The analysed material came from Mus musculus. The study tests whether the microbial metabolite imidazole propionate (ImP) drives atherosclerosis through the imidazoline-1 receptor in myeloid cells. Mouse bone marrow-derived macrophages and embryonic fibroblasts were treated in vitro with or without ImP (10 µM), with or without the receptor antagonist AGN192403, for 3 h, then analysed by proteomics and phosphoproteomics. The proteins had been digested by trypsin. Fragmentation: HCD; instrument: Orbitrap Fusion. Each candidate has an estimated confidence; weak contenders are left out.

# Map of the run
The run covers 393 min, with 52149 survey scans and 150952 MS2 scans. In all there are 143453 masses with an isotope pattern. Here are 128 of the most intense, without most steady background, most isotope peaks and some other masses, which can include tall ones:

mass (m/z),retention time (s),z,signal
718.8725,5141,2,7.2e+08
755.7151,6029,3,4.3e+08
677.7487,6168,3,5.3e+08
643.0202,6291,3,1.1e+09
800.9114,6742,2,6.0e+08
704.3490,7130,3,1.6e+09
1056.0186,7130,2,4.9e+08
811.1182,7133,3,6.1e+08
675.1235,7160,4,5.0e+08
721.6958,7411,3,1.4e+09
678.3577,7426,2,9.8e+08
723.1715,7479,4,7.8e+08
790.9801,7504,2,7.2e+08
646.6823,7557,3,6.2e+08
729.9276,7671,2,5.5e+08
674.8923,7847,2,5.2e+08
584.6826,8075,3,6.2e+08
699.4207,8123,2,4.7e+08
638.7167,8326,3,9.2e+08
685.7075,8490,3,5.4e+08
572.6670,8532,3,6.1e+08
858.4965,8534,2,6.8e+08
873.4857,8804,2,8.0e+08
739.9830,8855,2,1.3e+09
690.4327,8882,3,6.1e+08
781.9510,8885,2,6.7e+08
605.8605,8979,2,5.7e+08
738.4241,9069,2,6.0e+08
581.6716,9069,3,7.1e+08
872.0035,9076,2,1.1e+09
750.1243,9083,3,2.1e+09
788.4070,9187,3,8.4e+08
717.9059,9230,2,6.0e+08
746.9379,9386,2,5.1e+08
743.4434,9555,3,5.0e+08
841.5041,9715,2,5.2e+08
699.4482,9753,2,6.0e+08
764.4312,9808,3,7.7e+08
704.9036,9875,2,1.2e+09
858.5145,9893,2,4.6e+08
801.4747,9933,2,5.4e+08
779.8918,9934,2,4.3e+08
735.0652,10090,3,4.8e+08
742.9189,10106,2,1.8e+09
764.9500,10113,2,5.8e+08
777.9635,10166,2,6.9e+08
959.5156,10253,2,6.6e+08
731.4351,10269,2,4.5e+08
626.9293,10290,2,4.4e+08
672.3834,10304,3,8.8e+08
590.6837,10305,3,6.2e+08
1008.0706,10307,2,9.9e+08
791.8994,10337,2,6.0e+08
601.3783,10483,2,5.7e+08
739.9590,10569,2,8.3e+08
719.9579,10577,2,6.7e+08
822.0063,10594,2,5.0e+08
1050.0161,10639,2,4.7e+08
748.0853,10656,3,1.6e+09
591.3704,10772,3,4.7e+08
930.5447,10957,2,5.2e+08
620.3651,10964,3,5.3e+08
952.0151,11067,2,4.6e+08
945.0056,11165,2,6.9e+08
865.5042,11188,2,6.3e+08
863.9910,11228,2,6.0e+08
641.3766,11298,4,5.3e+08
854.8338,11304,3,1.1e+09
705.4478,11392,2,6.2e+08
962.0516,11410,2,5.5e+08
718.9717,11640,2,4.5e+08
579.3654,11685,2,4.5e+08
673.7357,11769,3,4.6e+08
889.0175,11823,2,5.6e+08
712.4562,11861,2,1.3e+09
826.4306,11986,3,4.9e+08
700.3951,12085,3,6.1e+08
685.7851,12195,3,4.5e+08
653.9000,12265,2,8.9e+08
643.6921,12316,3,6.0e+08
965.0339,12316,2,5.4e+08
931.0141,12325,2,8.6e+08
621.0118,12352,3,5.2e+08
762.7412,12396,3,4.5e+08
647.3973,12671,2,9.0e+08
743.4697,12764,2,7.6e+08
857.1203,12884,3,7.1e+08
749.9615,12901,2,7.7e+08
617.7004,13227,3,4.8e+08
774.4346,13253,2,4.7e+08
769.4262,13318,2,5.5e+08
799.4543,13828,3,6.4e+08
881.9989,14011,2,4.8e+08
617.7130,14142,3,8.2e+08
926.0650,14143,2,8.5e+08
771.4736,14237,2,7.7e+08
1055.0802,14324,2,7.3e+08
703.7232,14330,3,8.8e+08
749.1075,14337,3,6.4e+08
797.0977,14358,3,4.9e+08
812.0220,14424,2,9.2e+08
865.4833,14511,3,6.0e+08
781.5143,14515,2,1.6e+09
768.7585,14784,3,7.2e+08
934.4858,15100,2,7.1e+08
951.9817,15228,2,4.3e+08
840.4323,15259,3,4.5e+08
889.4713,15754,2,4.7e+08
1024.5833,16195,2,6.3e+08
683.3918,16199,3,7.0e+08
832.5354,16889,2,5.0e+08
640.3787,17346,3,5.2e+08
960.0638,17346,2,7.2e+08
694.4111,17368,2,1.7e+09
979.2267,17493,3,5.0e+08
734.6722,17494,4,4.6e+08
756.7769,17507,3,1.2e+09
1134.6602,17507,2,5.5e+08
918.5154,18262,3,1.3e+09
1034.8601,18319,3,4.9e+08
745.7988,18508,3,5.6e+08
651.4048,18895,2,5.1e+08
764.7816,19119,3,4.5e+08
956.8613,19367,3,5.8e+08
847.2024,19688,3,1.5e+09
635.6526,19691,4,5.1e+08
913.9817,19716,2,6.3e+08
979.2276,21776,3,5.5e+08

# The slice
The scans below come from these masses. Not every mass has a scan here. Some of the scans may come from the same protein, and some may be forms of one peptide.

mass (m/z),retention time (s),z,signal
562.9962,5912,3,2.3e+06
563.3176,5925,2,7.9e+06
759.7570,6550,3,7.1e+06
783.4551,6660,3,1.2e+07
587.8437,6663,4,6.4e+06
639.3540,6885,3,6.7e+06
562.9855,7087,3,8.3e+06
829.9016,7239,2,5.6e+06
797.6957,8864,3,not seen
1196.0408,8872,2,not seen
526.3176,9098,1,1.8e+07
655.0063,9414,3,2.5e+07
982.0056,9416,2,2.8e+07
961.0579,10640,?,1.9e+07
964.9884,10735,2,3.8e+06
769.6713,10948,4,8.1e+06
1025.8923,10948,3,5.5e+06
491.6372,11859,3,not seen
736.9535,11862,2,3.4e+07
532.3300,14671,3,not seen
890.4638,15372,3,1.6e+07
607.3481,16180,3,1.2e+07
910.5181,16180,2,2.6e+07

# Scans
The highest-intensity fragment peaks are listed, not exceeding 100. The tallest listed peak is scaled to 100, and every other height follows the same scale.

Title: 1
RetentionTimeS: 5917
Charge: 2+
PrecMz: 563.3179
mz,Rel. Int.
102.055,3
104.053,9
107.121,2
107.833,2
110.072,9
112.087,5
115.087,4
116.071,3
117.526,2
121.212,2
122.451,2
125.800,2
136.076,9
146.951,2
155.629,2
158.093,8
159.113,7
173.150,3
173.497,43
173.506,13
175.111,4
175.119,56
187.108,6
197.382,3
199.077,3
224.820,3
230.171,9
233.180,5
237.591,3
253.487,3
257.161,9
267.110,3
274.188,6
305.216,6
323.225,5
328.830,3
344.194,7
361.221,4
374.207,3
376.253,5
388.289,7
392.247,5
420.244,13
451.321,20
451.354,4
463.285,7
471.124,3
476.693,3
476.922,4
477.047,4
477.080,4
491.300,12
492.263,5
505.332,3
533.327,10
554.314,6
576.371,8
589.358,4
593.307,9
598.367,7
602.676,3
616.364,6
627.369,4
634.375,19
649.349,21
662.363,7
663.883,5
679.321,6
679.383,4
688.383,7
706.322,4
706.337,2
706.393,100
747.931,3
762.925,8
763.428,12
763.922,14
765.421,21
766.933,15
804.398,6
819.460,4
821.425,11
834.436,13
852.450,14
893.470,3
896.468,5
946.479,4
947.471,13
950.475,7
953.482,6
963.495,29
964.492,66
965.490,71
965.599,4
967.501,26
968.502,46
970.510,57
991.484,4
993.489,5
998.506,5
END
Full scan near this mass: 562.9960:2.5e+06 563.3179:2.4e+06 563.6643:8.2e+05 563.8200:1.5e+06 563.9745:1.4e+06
Potential peptides: {"[TMTpro]-DLTMSVR": "confident, 99%"}
Source protein: Mixed lineage kinase domain-like protein (Mlkl, Q9D2Y4)
Peak annotations: y6 = 706.393, y1 = 175.119, b4 = 765.421, b3 = 634.375, b5 = 852.450, b5-H2O = 834.436, b1 = 420.244, b2 = 533.327, Imm-M = 104.053, y2-NH3 = 257.161, y5 = 593.307, y1-NH3 = 158.093, y6-H2O = 688.383, y3-NH3 = 344.194, b3-H2O = 616.364, precursor-H2O++ = 554.314, y2 = 274.188, whole tag = 305.216, Imm-R-NH3 = 112.087, a1 = 392.247, y4 = 492.263, y3 = 361.221, a2 = 505.332

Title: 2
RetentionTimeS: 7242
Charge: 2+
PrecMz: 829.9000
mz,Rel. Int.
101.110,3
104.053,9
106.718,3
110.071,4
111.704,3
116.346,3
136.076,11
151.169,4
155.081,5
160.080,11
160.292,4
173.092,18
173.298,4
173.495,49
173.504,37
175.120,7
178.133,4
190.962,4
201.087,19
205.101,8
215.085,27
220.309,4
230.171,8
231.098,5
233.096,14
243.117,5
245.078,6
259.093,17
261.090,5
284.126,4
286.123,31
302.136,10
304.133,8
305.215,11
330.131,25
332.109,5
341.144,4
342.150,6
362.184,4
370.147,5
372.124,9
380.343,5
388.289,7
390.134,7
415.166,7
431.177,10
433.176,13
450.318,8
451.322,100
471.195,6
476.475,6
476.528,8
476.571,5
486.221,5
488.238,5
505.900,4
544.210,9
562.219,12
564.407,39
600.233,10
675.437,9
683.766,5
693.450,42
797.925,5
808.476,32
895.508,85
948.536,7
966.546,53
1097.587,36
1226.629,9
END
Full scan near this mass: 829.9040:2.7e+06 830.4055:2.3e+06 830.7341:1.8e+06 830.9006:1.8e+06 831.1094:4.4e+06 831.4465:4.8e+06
Potential peptides: {"MTAEEMASDELK[TMTpro]": "confident, 99%"}
Source protein: Transcription elongation factor A protein 1 (Tcea1, P10711)
Peak annotations: y1 = 451.322, y5 = 895.508, y6 = 966.546, y3 = 693.450, y2 = 564.407, y7 = 1097.587, y4 = 808.476, b3-H2O = 286.123, b2-H2O = 215.085, AEE internal = 330.131, AE internal = 201.087, TA internal = 173.092, EE internal = 259.093, b2 = 233.096, b4 = 433.176, b5 = 562.219, whole tag = 305.215, TAE internal = 302.136, TAEE internal = 431.177, y8 = 1226.629, y3-H2O = 675.437, Imm-M = 104.053, EEM-H2O internal = 372.124, b5-H2O = 544.210, a2 = 205.101, b3 = 304.133, b4-H2O = 415.166, EEM internal = 390.134, y6-H2O = 948.536, DE internal = 245.078, TA-H2O internal = 155.081, EE-CO internal = 231.098, EM internal = 261.090, SDE internal = 332.109, TAE-H2O internal = 284.126

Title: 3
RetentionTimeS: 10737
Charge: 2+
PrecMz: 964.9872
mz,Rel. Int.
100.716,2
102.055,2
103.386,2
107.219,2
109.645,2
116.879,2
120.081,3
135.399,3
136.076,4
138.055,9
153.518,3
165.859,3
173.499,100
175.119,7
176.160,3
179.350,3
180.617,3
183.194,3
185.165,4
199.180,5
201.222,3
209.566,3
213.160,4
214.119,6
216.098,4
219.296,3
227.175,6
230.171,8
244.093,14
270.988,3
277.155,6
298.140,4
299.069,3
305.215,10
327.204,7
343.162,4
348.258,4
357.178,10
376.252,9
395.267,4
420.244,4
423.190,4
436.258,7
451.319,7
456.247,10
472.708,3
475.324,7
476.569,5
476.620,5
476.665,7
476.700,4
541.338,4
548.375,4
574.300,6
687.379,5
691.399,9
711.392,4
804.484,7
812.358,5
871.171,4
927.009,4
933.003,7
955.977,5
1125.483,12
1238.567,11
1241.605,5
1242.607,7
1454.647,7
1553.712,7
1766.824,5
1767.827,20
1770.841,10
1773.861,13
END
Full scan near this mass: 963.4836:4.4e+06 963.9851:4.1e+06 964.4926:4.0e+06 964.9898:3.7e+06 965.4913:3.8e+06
Potential peptides: {"[TMTpro]-AVSELPSEC[Carbamidomethyl]GFC[Carbamidomethyl]LR": "probable, 90%"}
Source protein: Zinc finger TRAF-type-containing protein 1 (Zftraf1, P0DW87)
Peak annotations: y9 = 1125.483, y10 = 1238.567, whole tag = 305.215, b4 = 691.399, b1 = 376.252, b2 = 475.324, y1 = 175.119, b5 = 804.484, y12 = 1454.647, y13 = 1553.712, y6 = 812.358, precursor-H2O++ = 955.977, a1 = 348.258, Imm-F = 120.081, Imm-E = 102.055

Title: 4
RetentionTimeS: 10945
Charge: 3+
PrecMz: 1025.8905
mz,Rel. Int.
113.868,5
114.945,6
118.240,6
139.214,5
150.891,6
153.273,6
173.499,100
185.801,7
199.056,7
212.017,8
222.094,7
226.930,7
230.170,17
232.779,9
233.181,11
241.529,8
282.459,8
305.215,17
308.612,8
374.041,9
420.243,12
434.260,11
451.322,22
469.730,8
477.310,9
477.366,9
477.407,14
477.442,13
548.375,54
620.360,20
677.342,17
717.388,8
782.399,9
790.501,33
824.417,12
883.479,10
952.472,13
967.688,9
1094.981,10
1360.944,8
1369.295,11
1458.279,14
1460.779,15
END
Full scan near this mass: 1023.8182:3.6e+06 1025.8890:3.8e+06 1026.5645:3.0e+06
Potential peptides: {"[TMTpro]-EQDFQSLQQDGLC[Carbamidomethyl]K[TMTpro]PLEK[TMTpro]": "probable, 90%"}
Source protein: DNA segment, Chr 17, human D6S56E 5 (D17H6S56E-5, A0ABJ3HKP8)
Peak annotations: y4 = 790.501, y1 = 451.322, whole tag = 305.215, b3 = 677.342, b5 = 952.472, b4 = 824.417, b1 = 434.260

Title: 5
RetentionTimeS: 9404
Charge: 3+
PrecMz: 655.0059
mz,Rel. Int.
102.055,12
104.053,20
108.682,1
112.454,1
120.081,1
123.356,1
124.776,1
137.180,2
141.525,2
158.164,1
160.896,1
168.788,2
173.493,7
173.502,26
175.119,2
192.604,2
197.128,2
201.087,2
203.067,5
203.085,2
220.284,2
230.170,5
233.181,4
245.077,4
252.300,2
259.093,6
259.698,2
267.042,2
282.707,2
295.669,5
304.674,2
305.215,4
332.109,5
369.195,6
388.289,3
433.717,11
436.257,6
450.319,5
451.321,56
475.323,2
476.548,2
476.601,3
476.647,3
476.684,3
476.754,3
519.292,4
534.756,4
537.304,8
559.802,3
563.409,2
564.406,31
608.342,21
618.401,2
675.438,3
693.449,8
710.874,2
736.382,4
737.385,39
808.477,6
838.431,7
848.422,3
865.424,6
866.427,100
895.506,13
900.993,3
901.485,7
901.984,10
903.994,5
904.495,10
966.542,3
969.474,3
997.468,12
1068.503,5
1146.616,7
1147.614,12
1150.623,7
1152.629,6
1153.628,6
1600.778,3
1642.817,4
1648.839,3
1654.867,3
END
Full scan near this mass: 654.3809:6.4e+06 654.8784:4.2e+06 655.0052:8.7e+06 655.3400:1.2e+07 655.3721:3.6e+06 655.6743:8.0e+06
Compared with scan 2, the neutral mass is about 304.21 Da heavier. Shared peaks include that scan's y1, y2, y3, y4, y5 and y6. Moved by the same mass: that scan's b2 to 537.304, b3 to 608.342, b4 to 737.385, b5 to 866.427.
Potential peptides: {"[TMTpro]-MTAEEMASDELK[TMTpro]": "confident, 99%"}
Source protein: Transcription elongation factor A protein 1 (Tcea1, P10711)
Peak annotations: b5 = 866.427, y1 = 451.321, b4 = 737.385, y2 = 564.406, b3 = 608.342, Imm-M = 104.053, y5 = 895.506, Imm-E = 102.055, b6 = 997.468, y3 = 693.449, b2 = 537.304, a5 = 838.431, y4 = 808.477, EE internal = 259.093, b1 = 436.257, b7 = 1068.503, SD internal = 203.067, SDE internal = 332.109, DE internal = 245.077, b2-H2O = 519.292, whole tag = 305.215, y3-H2O = 675.438, a6 = 969.474, b5-H2O = 848.422, y6 = 966.542, MA internal = 203.085, AE internal = 201.087, y2++ = 282.707

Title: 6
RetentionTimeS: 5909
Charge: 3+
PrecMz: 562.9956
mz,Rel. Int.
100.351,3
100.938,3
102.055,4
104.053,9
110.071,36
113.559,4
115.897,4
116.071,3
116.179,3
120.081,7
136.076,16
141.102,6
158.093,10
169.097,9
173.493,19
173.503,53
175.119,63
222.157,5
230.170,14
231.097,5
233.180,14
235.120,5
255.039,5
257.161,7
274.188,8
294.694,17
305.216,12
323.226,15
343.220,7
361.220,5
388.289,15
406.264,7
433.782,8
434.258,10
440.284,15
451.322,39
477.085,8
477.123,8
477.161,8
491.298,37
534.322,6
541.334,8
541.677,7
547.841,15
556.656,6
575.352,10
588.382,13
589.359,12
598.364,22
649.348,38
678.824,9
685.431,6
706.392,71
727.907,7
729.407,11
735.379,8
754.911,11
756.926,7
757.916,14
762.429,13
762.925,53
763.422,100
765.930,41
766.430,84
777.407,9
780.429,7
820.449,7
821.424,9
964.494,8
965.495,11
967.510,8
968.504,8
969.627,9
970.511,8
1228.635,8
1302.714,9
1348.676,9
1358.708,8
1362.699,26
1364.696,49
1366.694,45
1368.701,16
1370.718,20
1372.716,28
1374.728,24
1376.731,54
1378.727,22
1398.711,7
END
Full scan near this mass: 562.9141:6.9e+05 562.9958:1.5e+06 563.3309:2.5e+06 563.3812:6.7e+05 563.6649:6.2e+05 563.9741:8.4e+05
Compared with scan 1, the neutral mass is about 561.34 Da heavier. The peaks in common include scan 1's y1, y2, y3 and y6.
Potential peptides: {"[TMTpro]-EK[TMTpro]DLTMSVR": "confident, 99%"}
Source protein: Mixed lineage kinase domain-like protein (Mlkl, Q9D2Y4)
Peak annotations: y6 = 706.392, y1 = 175.119, b3++ = 491.298, b5++ = 598.364, b4++ = 547.841, whole tag = 305.216, b5-H2O++ = 589.359, y1-NH3 = 158.093, b1 = 434.258, Imm-M = 104.053, y7 = 821.424, b2++ = 433.782, y2 = 274.188, b8++ = 756.926, y2-NH3 = 257.161, a1 = 406.264, y3 = 361.220, Imm-E = 102.055

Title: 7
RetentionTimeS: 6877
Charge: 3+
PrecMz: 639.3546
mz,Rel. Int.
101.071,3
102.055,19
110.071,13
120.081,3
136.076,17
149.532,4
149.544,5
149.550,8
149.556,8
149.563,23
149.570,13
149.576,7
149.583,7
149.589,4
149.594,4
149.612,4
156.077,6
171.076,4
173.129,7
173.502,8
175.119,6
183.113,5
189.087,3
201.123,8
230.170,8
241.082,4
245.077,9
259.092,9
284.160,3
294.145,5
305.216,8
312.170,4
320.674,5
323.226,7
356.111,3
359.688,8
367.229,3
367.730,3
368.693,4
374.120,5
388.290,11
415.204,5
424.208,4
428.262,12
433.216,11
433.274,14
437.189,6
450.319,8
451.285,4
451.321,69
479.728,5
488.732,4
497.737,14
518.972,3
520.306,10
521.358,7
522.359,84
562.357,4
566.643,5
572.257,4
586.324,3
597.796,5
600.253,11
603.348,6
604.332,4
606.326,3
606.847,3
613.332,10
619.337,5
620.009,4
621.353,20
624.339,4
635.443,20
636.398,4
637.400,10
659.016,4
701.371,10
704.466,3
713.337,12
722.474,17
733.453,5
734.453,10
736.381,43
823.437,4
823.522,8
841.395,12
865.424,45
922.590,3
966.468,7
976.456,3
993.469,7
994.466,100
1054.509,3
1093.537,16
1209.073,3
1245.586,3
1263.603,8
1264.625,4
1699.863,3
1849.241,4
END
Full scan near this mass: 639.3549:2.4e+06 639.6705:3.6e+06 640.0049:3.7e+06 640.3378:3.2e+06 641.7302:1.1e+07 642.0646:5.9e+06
Potential peptides: {"[TMTpro]-QSTDEEVTSLAK[TMTpro]": "confident, 99%"}
Source protein: Transcription elongation factor A protein 1 (Tcea1, P10711)
Peak annotations: b6 = 994.466, y2 = 522.359, y1 = 451.321, b5 = 865.424, b4 = 736.381, b3 = 621.353, y3 = 635.443, Imm-E = 102.055, y4 = 722.474, b7 = 1093.537, b1 = 433.274, b2 = 520.306, EE internal = 259.092, DE internal = 245.077, b9-H2O = 1263.603, whole tag = 305.216, VT internal = 201.123, y5 = 823.522, VT-CO internal = 173.129, a6 = 966.468, b3-H2O = 603.348, DEE internal = 374.120, VT-H2O internal = 183.113, ST-H2O internal = 171.076, EE-H2O internal = 241.082, b3-NH3 = 604.332, DEE-H2O internal = 356.111, y4-H2O = 704.466, Imm-Q = 101.071, ST internal = 189.087, y6 = 922.590, b6-H2O = 976.456

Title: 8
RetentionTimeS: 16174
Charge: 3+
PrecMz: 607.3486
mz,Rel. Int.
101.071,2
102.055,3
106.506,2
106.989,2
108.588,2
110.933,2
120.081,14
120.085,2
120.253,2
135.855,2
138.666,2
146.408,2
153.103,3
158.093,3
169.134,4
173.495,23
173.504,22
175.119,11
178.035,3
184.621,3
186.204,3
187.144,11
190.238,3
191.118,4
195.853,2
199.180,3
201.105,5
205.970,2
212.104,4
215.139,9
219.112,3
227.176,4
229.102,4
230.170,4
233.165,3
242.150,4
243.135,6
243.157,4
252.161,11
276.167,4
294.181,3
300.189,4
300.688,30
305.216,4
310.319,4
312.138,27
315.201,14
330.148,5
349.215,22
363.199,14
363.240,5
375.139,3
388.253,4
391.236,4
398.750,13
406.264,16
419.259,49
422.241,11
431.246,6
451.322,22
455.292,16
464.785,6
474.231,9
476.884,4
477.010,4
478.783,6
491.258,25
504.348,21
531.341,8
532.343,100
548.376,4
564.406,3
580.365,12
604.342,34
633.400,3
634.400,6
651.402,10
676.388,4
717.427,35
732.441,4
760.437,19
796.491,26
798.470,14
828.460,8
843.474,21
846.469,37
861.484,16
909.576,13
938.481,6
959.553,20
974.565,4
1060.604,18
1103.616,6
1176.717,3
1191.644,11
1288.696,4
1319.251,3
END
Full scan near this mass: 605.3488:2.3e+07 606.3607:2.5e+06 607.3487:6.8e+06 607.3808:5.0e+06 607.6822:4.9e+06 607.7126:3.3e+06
Potential peptides: {"[TMTpro]-NIPMTLELLQSTR": "confident, 99%"}
Source protein: Transcription elongation factor A protein 1 (Tcea1, P10711)
Peak annotations: b2 = 532.343, b1 = 419.259, y7 = 846.469, y6 = 717.427, y5 = 604.342, PMT-H2O internal = 312.138, y4 = 491.258, b5-H2O = 843.474, a2 = 504.348, y8 = 959.553, b4 = 760.437, y9 = 1060.604, b5 = 861.484, y3 = 363.199, TL-CO internal = 187.144, y1 = 175.119, y10 = 1191.644, y4-NH3 = 474.231, TL internal = 215.139, y7-H2O = 828.460, LE internal = 243.135, b7 = 1103.616, PMT internal = 330.148, PM-CO internal = 201.105, PM internal = 229.102, LL internal = 227.176, y2 = 276.167, y11 = 1288.696, whole tag = 305.216, a4 = 732.441, b6 = 974.565, LQ internal = 242.150, LL-CO internal = 199.180, Imm-E = 102.055, y1-NH3 = 158.093, Imm-Q = 101.071

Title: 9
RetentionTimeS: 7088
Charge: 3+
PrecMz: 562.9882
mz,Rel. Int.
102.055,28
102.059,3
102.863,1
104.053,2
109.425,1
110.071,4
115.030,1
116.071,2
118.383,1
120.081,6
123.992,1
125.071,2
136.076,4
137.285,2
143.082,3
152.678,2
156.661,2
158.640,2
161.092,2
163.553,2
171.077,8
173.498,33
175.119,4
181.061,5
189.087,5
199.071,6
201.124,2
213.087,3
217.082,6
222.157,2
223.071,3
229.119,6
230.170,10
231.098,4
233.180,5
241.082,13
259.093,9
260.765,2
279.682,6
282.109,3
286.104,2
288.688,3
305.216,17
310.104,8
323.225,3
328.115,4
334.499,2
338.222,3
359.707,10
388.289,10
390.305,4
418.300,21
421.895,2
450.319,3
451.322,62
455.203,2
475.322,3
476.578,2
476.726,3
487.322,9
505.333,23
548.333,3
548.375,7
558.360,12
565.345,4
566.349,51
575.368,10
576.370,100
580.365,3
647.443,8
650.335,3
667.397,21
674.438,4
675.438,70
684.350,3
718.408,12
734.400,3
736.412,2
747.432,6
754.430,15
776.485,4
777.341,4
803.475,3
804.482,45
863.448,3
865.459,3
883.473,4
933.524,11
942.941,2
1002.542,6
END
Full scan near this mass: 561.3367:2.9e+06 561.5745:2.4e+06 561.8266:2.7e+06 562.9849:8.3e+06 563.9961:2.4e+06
Potential peptides: {"[TMTpro]-LSAVEESTDK[TMTpro]": "confident, 99%"}
Source protein: Mixed lineage kinase domain-like protein (Mlkl, Q9D2Y4)
Peak annotations: b3 = 576.370, b4 = 675.438, y1 = 451.322, y2 = 566.349, b5 = 804.482, Imm-E = 102.055, b2 = 505.333, y3 = 667.397, b1 = 418.300, whole tag = 305.216, y4 = 754.430, EE-H2O internal = 241.082, b3-H2O = 558.360, b6 = 933.524, EE internal = 259.093, b2-H2O = 487.322, ST-H2O internal = 171.077, a4 = 647.443, a3 = 548.375, b7-H2O = 1002.542, ES-H2O internal = 199.071, VE internal = 229.119, ES internal = 217.082, ST internal = 189.087, a5 = 776.485, y5 = 883.473, EE-CO internal = 231.098, a1 = 390.305, y2-H2O = 548.333, y5-H2O = 865.459, y4-H2O = 736.412, ST-CO internal = 161.092, VE-CO internal = 201.124

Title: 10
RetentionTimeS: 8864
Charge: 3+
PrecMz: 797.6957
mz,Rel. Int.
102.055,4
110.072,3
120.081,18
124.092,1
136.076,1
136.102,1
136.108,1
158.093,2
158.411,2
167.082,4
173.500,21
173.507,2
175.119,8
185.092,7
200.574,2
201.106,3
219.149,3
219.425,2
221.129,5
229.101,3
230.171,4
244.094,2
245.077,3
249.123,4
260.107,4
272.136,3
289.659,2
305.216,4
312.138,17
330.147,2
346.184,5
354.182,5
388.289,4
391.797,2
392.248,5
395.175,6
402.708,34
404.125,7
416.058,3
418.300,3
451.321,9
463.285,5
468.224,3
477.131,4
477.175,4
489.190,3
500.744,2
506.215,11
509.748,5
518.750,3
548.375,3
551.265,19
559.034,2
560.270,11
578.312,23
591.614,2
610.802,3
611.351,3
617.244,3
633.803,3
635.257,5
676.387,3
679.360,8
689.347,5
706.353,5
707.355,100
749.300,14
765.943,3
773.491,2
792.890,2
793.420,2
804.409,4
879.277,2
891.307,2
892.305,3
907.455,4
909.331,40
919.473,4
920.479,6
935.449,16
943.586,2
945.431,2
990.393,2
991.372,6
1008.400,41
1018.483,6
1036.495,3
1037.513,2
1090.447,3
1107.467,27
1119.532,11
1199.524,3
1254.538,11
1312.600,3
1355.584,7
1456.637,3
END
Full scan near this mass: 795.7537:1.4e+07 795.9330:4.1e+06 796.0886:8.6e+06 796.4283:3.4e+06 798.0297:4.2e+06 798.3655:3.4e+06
Potential peptides: {"[TMTpro]-SADEPMTTFVVC[Carbamidomethyl]NEC[Carbamidomethyl]GNR": "confident, 99%"}
Source protein: Transcription elongation factor A protein 1 (Tcea1, P10711)
Peak annotations: b4 = 707.355, y8 = 1008.400, y7 = 909.331, y9 = 1107.467, b3 = 578.312, Imm-F = 120.081, PMT-H2O internal = 312.138, b6 = 935.449, y6 = 749.300, b8-H2O = 1119.532, y10 = 1254.538, y4 = 506.215, a4 = 679.360, y1 = 175.119, C[Carbamidomethyl]NE internal = 404.125, y11 = 1355.584, y8-NH3 = 991.372, b7-H2O = 1018.483, b1 = 392.248, b4-H2O = 689.347, b2 = 463.285, y3 = 346.184, y5 = 635.257, TF-CO internal = 221.129, VC[Carbamidomethyl] internal = 260.107, Imm-E = 102.055, a6 = 907.455, whole tag = 305.216, b5 = 804.409, TF internal = 249.123, y7-NH3 = 892.305, b7 = 1036.495, y12 = 1456.637, PM internal = 229.101, y9-NH3 = 1090.447, y4-NH3 = 489.190, y2-NH3 = 272.136, DE internal = 245.077, y5-H2O = 617.244, PM-CO internal = 201.106, PMT internal = 330.147, y8-H2O = 990.393, y1-NH3 = 158.093, NE internal = 244.094

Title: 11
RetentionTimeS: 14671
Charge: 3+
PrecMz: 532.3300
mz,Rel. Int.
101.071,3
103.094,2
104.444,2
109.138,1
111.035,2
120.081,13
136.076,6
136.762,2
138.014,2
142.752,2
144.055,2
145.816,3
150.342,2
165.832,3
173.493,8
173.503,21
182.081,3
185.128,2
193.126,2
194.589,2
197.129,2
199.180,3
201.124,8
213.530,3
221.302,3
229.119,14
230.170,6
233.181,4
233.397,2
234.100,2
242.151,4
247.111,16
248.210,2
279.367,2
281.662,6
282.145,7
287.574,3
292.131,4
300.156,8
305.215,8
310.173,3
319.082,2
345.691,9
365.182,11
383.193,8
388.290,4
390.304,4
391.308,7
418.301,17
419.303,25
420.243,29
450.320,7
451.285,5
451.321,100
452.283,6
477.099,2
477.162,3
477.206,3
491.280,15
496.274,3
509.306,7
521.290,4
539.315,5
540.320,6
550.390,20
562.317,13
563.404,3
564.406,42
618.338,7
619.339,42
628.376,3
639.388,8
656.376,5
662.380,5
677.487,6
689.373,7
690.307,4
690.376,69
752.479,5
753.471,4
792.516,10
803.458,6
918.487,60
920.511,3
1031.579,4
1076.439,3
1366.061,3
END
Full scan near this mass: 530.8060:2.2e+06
Potential peptides: {"[TMTpro]-N[Deamidated]AAGALDLLK[TMTpro]": "confident, 99%"}
Source protein: Transcription elongation factor A protein 1 (Tcea1, P10711)
Peak annotations: y1 = 451.321, b5 = 690.376, b7 = 918.487, y2 = 564.406, b4 = 619.339, b1 = 420.243, b2 = 491.280, LD internal = 229.119, b3 = 562.317, y4 = 792.516, LD-CO internal = 201.124, whole tag = 305.215, ALD internal = 300.156, y3 = 677.487, b6 = 803.458, a5 = 662.380, b8 = 1031.579, GAL internal = 242.151, AL internal = 185.128

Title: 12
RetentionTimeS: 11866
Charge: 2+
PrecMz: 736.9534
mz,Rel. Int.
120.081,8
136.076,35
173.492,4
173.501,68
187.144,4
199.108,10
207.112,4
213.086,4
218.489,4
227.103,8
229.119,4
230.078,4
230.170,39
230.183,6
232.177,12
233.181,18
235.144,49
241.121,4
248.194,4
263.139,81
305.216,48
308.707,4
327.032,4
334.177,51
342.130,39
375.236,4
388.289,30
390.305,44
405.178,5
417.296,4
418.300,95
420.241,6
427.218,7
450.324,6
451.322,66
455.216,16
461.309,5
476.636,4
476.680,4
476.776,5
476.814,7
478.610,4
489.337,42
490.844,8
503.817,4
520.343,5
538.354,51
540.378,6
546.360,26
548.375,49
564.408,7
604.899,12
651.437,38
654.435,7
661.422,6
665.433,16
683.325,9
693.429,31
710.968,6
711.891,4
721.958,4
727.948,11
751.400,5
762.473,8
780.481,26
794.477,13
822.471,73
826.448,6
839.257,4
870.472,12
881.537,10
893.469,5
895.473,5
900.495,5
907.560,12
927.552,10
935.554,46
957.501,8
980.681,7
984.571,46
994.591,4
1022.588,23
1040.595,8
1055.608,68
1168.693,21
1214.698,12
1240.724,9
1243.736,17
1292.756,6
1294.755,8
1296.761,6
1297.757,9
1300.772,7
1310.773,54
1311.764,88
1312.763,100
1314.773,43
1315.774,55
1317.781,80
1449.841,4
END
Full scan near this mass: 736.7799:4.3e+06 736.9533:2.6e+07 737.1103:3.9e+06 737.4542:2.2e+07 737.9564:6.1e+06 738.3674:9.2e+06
Potential peptides: {"[TMTpro]-LAGFELSK[TMTpro]": "confident, 99%"}
Source protein: Mixed lineage kinase domain-like protein (Mlkl, Q9D2Y4)
Peak annotations: b1 = 418.300, b5 = 822.471, y7 = 1055.608, y1 = 451.322, y2 = 538.354, whole tag = 305.216, y6 = 984.571, b6 = 935.554, a1 = 390.305, b2 = 489.337, y3 = 651.437, b4 = 693.429, b3 = 546.360, y4 = 780.481, b7 = 1022.588, a4 = 665.433, a5 = 794.477, a6 = 907.560, precursor-H2O++ = 727.948, y5 = 927.552, Imm-F = 120.081, y4-H2O = 762.473, AGFE internal = 405.178, y2-H2O = 520.343, a7 = 994.591

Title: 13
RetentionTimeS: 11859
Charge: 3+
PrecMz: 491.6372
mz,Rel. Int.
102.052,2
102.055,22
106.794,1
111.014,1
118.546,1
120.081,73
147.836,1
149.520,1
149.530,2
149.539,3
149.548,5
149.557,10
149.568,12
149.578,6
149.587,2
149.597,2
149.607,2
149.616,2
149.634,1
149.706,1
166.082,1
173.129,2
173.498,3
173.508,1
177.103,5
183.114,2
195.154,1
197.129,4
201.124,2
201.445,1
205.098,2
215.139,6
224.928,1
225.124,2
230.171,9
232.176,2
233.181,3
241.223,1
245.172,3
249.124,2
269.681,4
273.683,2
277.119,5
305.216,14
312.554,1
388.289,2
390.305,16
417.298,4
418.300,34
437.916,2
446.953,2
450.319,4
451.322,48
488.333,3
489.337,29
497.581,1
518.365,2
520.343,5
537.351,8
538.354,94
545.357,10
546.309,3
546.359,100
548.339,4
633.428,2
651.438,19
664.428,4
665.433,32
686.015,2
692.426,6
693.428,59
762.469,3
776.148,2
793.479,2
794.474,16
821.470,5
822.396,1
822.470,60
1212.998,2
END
Same neutral mass as scan 12, at another charge and at about the same time. Shared peaks include that scan's b1, b2, b3, b4, b5, y1, y2 and y3.
Potential peptides: {"[TMTpro]-LAGFELSK[TMTpro]": "confident, 99%"}
Source protein: Mixed lineage kinase domain-like protein (Mlkl, Q9D2Y4)
Peak annotations: b3 = 546.359, y2 = 538.354, Imm-F = 120.081, b5 = 822.470, b4 = 693.428, y1 = 451.322, b1 = 418.300, a4 = 665.433, b2 = 489.337, Imm-E = 102.055, y3 = 651.438, a5 = 794.474, a1 = 390.305, whole tag = 305.216, FE internal = 277.119, GF-CO internal = 177.103, y2-H2O = 520.343, y2++ = 269.681, y4-H2O = 762.469, LS-CO internal = 173.129, FE-CO internal = 249.124, LS internal = 201.124, y3-H2O = 633.428, GF internal = 205.098, a3 = 518.365, LS-H2O internal = 183.114

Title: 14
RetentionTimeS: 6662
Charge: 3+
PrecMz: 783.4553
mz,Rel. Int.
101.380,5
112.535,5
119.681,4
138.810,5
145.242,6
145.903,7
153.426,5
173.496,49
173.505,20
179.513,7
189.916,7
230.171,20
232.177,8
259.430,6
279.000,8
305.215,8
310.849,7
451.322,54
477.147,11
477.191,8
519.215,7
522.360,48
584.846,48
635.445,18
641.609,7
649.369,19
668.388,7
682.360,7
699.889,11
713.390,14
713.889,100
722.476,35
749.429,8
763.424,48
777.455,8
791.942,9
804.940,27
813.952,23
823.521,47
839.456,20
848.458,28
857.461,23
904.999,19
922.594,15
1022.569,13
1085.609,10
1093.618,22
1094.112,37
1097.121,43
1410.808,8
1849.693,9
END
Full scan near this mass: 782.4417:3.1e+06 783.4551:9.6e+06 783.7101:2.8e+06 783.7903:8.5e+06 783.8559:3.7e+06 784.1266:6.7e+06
Relative to scan 7, the neutral mass is about 432.30 Da heavier. The peaks in common include scan 7's y1, y2, y3, y4, y5 and y6.
Potential peptides: {"[TMTpro]-K[TMTpro]QSTDEEVTSLAK[TMTpro]": "confident, 99%"}
Source protein: Transcription elongation factor A protein 1 (Tcea1, P10711)
Peak annotations: b7++ = 713.889, y1 = 451.322, b8++ = 763.424, y2 = 522.360, b5++ = 584.846, y5 = 823.521, y4 = 722.476, b10-H2O++ = 848.458, b9-H2O++ = 804.940, b10++ = 857.461, b9++ = 813.952, b6++ = 649.369, b11-H2O++ = 904.999, y3 = 635.445, y6 = 922.594, precursor-H2O+++ = 777.455, whole tag = 305.215

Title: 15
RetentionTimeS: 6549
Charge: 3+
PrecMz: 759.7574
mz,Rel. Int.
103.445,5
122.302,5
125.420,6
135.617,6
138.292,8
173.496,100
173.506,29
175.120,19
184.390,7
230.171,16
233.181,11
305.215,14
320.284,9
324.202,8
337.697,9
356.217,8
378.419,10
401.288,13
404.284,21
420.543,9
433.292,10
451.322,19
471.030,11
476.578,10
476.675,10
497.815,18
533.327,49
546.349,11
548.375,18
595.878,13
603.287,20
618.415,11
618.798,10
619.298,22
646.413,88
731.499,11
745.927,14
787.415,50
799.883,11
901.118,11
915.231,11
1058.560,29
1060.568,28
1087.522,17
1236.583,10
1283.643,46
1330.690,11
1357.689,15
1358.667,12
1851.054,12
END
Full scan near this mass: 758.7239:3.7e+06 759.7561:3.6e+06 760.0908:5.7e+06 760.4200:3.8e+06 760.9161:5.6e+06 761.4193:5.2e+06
Potential peptides: {"[TMTpro]-K[TMTpro]QEPVGQDC[Carbamidomethyl]PELLR": "confident, 99%"}
Source protein: Mixed lineage kinase domain-like protein (Mlkl, Q9D2Y4)
Peak annotations: y6 = 787.415, y11 = 1283.643, y1 = 175.120, b3++ = 497.815, y9 = 1087.522, whole tag = 305.215, b8++ = 745.927, b5++ = 595.878, y3 = 401.288, b2++ = 433.292, ELL internal = 356.217

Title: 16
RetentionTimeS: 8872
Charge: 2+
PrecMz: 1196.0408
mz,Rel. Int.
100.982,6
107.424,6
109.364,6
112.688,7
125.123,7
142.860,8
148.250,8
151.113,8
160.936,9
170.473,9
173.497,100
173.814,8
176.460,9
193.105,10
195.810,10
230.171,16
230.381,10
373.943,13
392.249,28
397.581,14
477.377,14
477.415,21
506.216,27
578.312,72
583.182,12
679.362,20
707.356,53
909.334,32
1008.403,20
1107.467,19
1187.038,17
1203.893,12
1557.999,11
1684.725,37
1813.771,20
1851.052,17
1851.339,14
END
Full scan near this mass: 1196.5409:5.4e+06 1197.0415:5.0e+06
Same neutral mass as scan 10, at another charge and at about the same time. Recurring here: that scan's b1, b3, b4, y4, y7, y8 and y9.
Potential peptides: {"[TMTpro]-SADEPMTTFVVC[Carbamidomethyl]NEC[Carbamidomethyl]GNR": "probable, 90%"}
Source protein: Transcription elongation factor A protein 1 (Tcea1, P10711)
Peak annotations: b3 = 578.312, b4 = 707.356, y14 = 1684.725, y7 = 909.334, b1 = 392.249, y4 = 506.216, y8 = 1008.403, y15 = 1813.771, a4 = 679.362, y9 = 1107.467, precursor-H2O++ = 1187.038

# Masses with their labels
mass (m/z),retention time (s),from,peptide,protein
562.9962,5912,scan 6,[TMTpro]-EK[TMTpro]DLTMSVR,Mlkl
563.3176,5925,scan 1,[TMTpro]-DLTMSVR,Mlkl
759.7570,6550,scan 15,[TMTpro]-K[TMTpro]QEPVGQDC[Carbamidomethyl]PELLR,Mlkl
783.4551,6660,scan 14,[TMTpro]-K[TMTpro]QSTDEEVTSLAK[TMTpro],Tcea1
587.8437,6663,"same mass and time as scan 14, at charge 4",[TMTpro]-K[TMTpro]QSTDEEVTSLAK[TMTpro],Tcea1
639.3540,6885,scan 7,[TMTpro]-QSTDEEVTSLAK[TMTpro],Tcea1
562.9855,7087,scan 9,[TMTpro]-LSAVEESTDK[TMTpro],Mlkl
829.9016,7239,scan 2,MTAEEMASDELK[TMTpro],Tcea1
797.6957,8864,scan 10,[TMTpro]-SADEPMTTFVVC[Carbamidomethyl]NEC[Carbamidomethyl]GNR,Tcea1
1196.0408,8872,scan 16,[TMTpro]-SADEPMTTFVVC[Carbamidomethyl]NEC[Carbamidomethyl]GNR,Tcea1
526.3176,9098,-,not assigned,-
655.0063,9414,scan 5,[TMTpro]-MTAEEMASDELK[TMTpro],Tcea1
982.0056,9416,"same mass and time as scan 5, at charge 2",[TMTpro]-MTAEEMASDELK[TMTpro],Tcea1
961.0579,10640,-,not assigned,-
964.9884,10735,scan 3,[TMTpro]-AVSELPSEC[Carbamidomethyl]GFC[Carbamidomethyl]LR,Zftraf1
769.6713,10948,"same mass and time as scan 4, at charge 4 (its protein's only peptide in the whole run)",[TMTpro]-EQDFQSLQQDGLC[Carbamidomethyl]K[TMTpro]PLEK[TMTpro],D17H6S56E-5 (rests on one peptide)
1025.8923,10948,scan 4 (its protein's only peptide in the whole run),[TMTpro]-EQDFQSLQQDGLC[Carbamidomethyl]K[TMTpro]PLEK[TMTpro],D17H6S56E-5 (rests on one peptide)
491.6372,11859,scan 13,[TMTpro]-LAGFELSK[TMTpro],Mlkl
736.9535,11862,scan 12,[TMTpro]-LAGFELSK[TMTpro],Mlkl
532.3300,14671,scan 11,[TMTpro]-N[Deamidated]AAGALDLLK[TMTpro],Tcea1
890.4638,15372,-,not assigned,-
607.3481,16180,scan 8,[TMTpro]-NIPMTLELLQSTR,Tcea1
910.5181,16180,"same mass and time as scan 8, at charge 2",[TMTpro]-NIPMTLELLQSTR,Tcea1

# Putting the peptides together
- Scans 1, 6, 9, 12, 13 and 15: 5 peptides of Mixed lineage kinase domain-like protein (Mlkl, Q9D2Y4). These scans cover residues 287-295, 334-341, 416-429 and 461-470 of its 472 residues.
- Scans 2, 5, 7, 8, 10, 11, 14 and 16: 6 peptides of Transcription elongation factor A protein 1 (Tcea1, P10711). These scans cover residues 20-29, 33-45, 55-67, 223-234 and 280-297 of its 301 residues.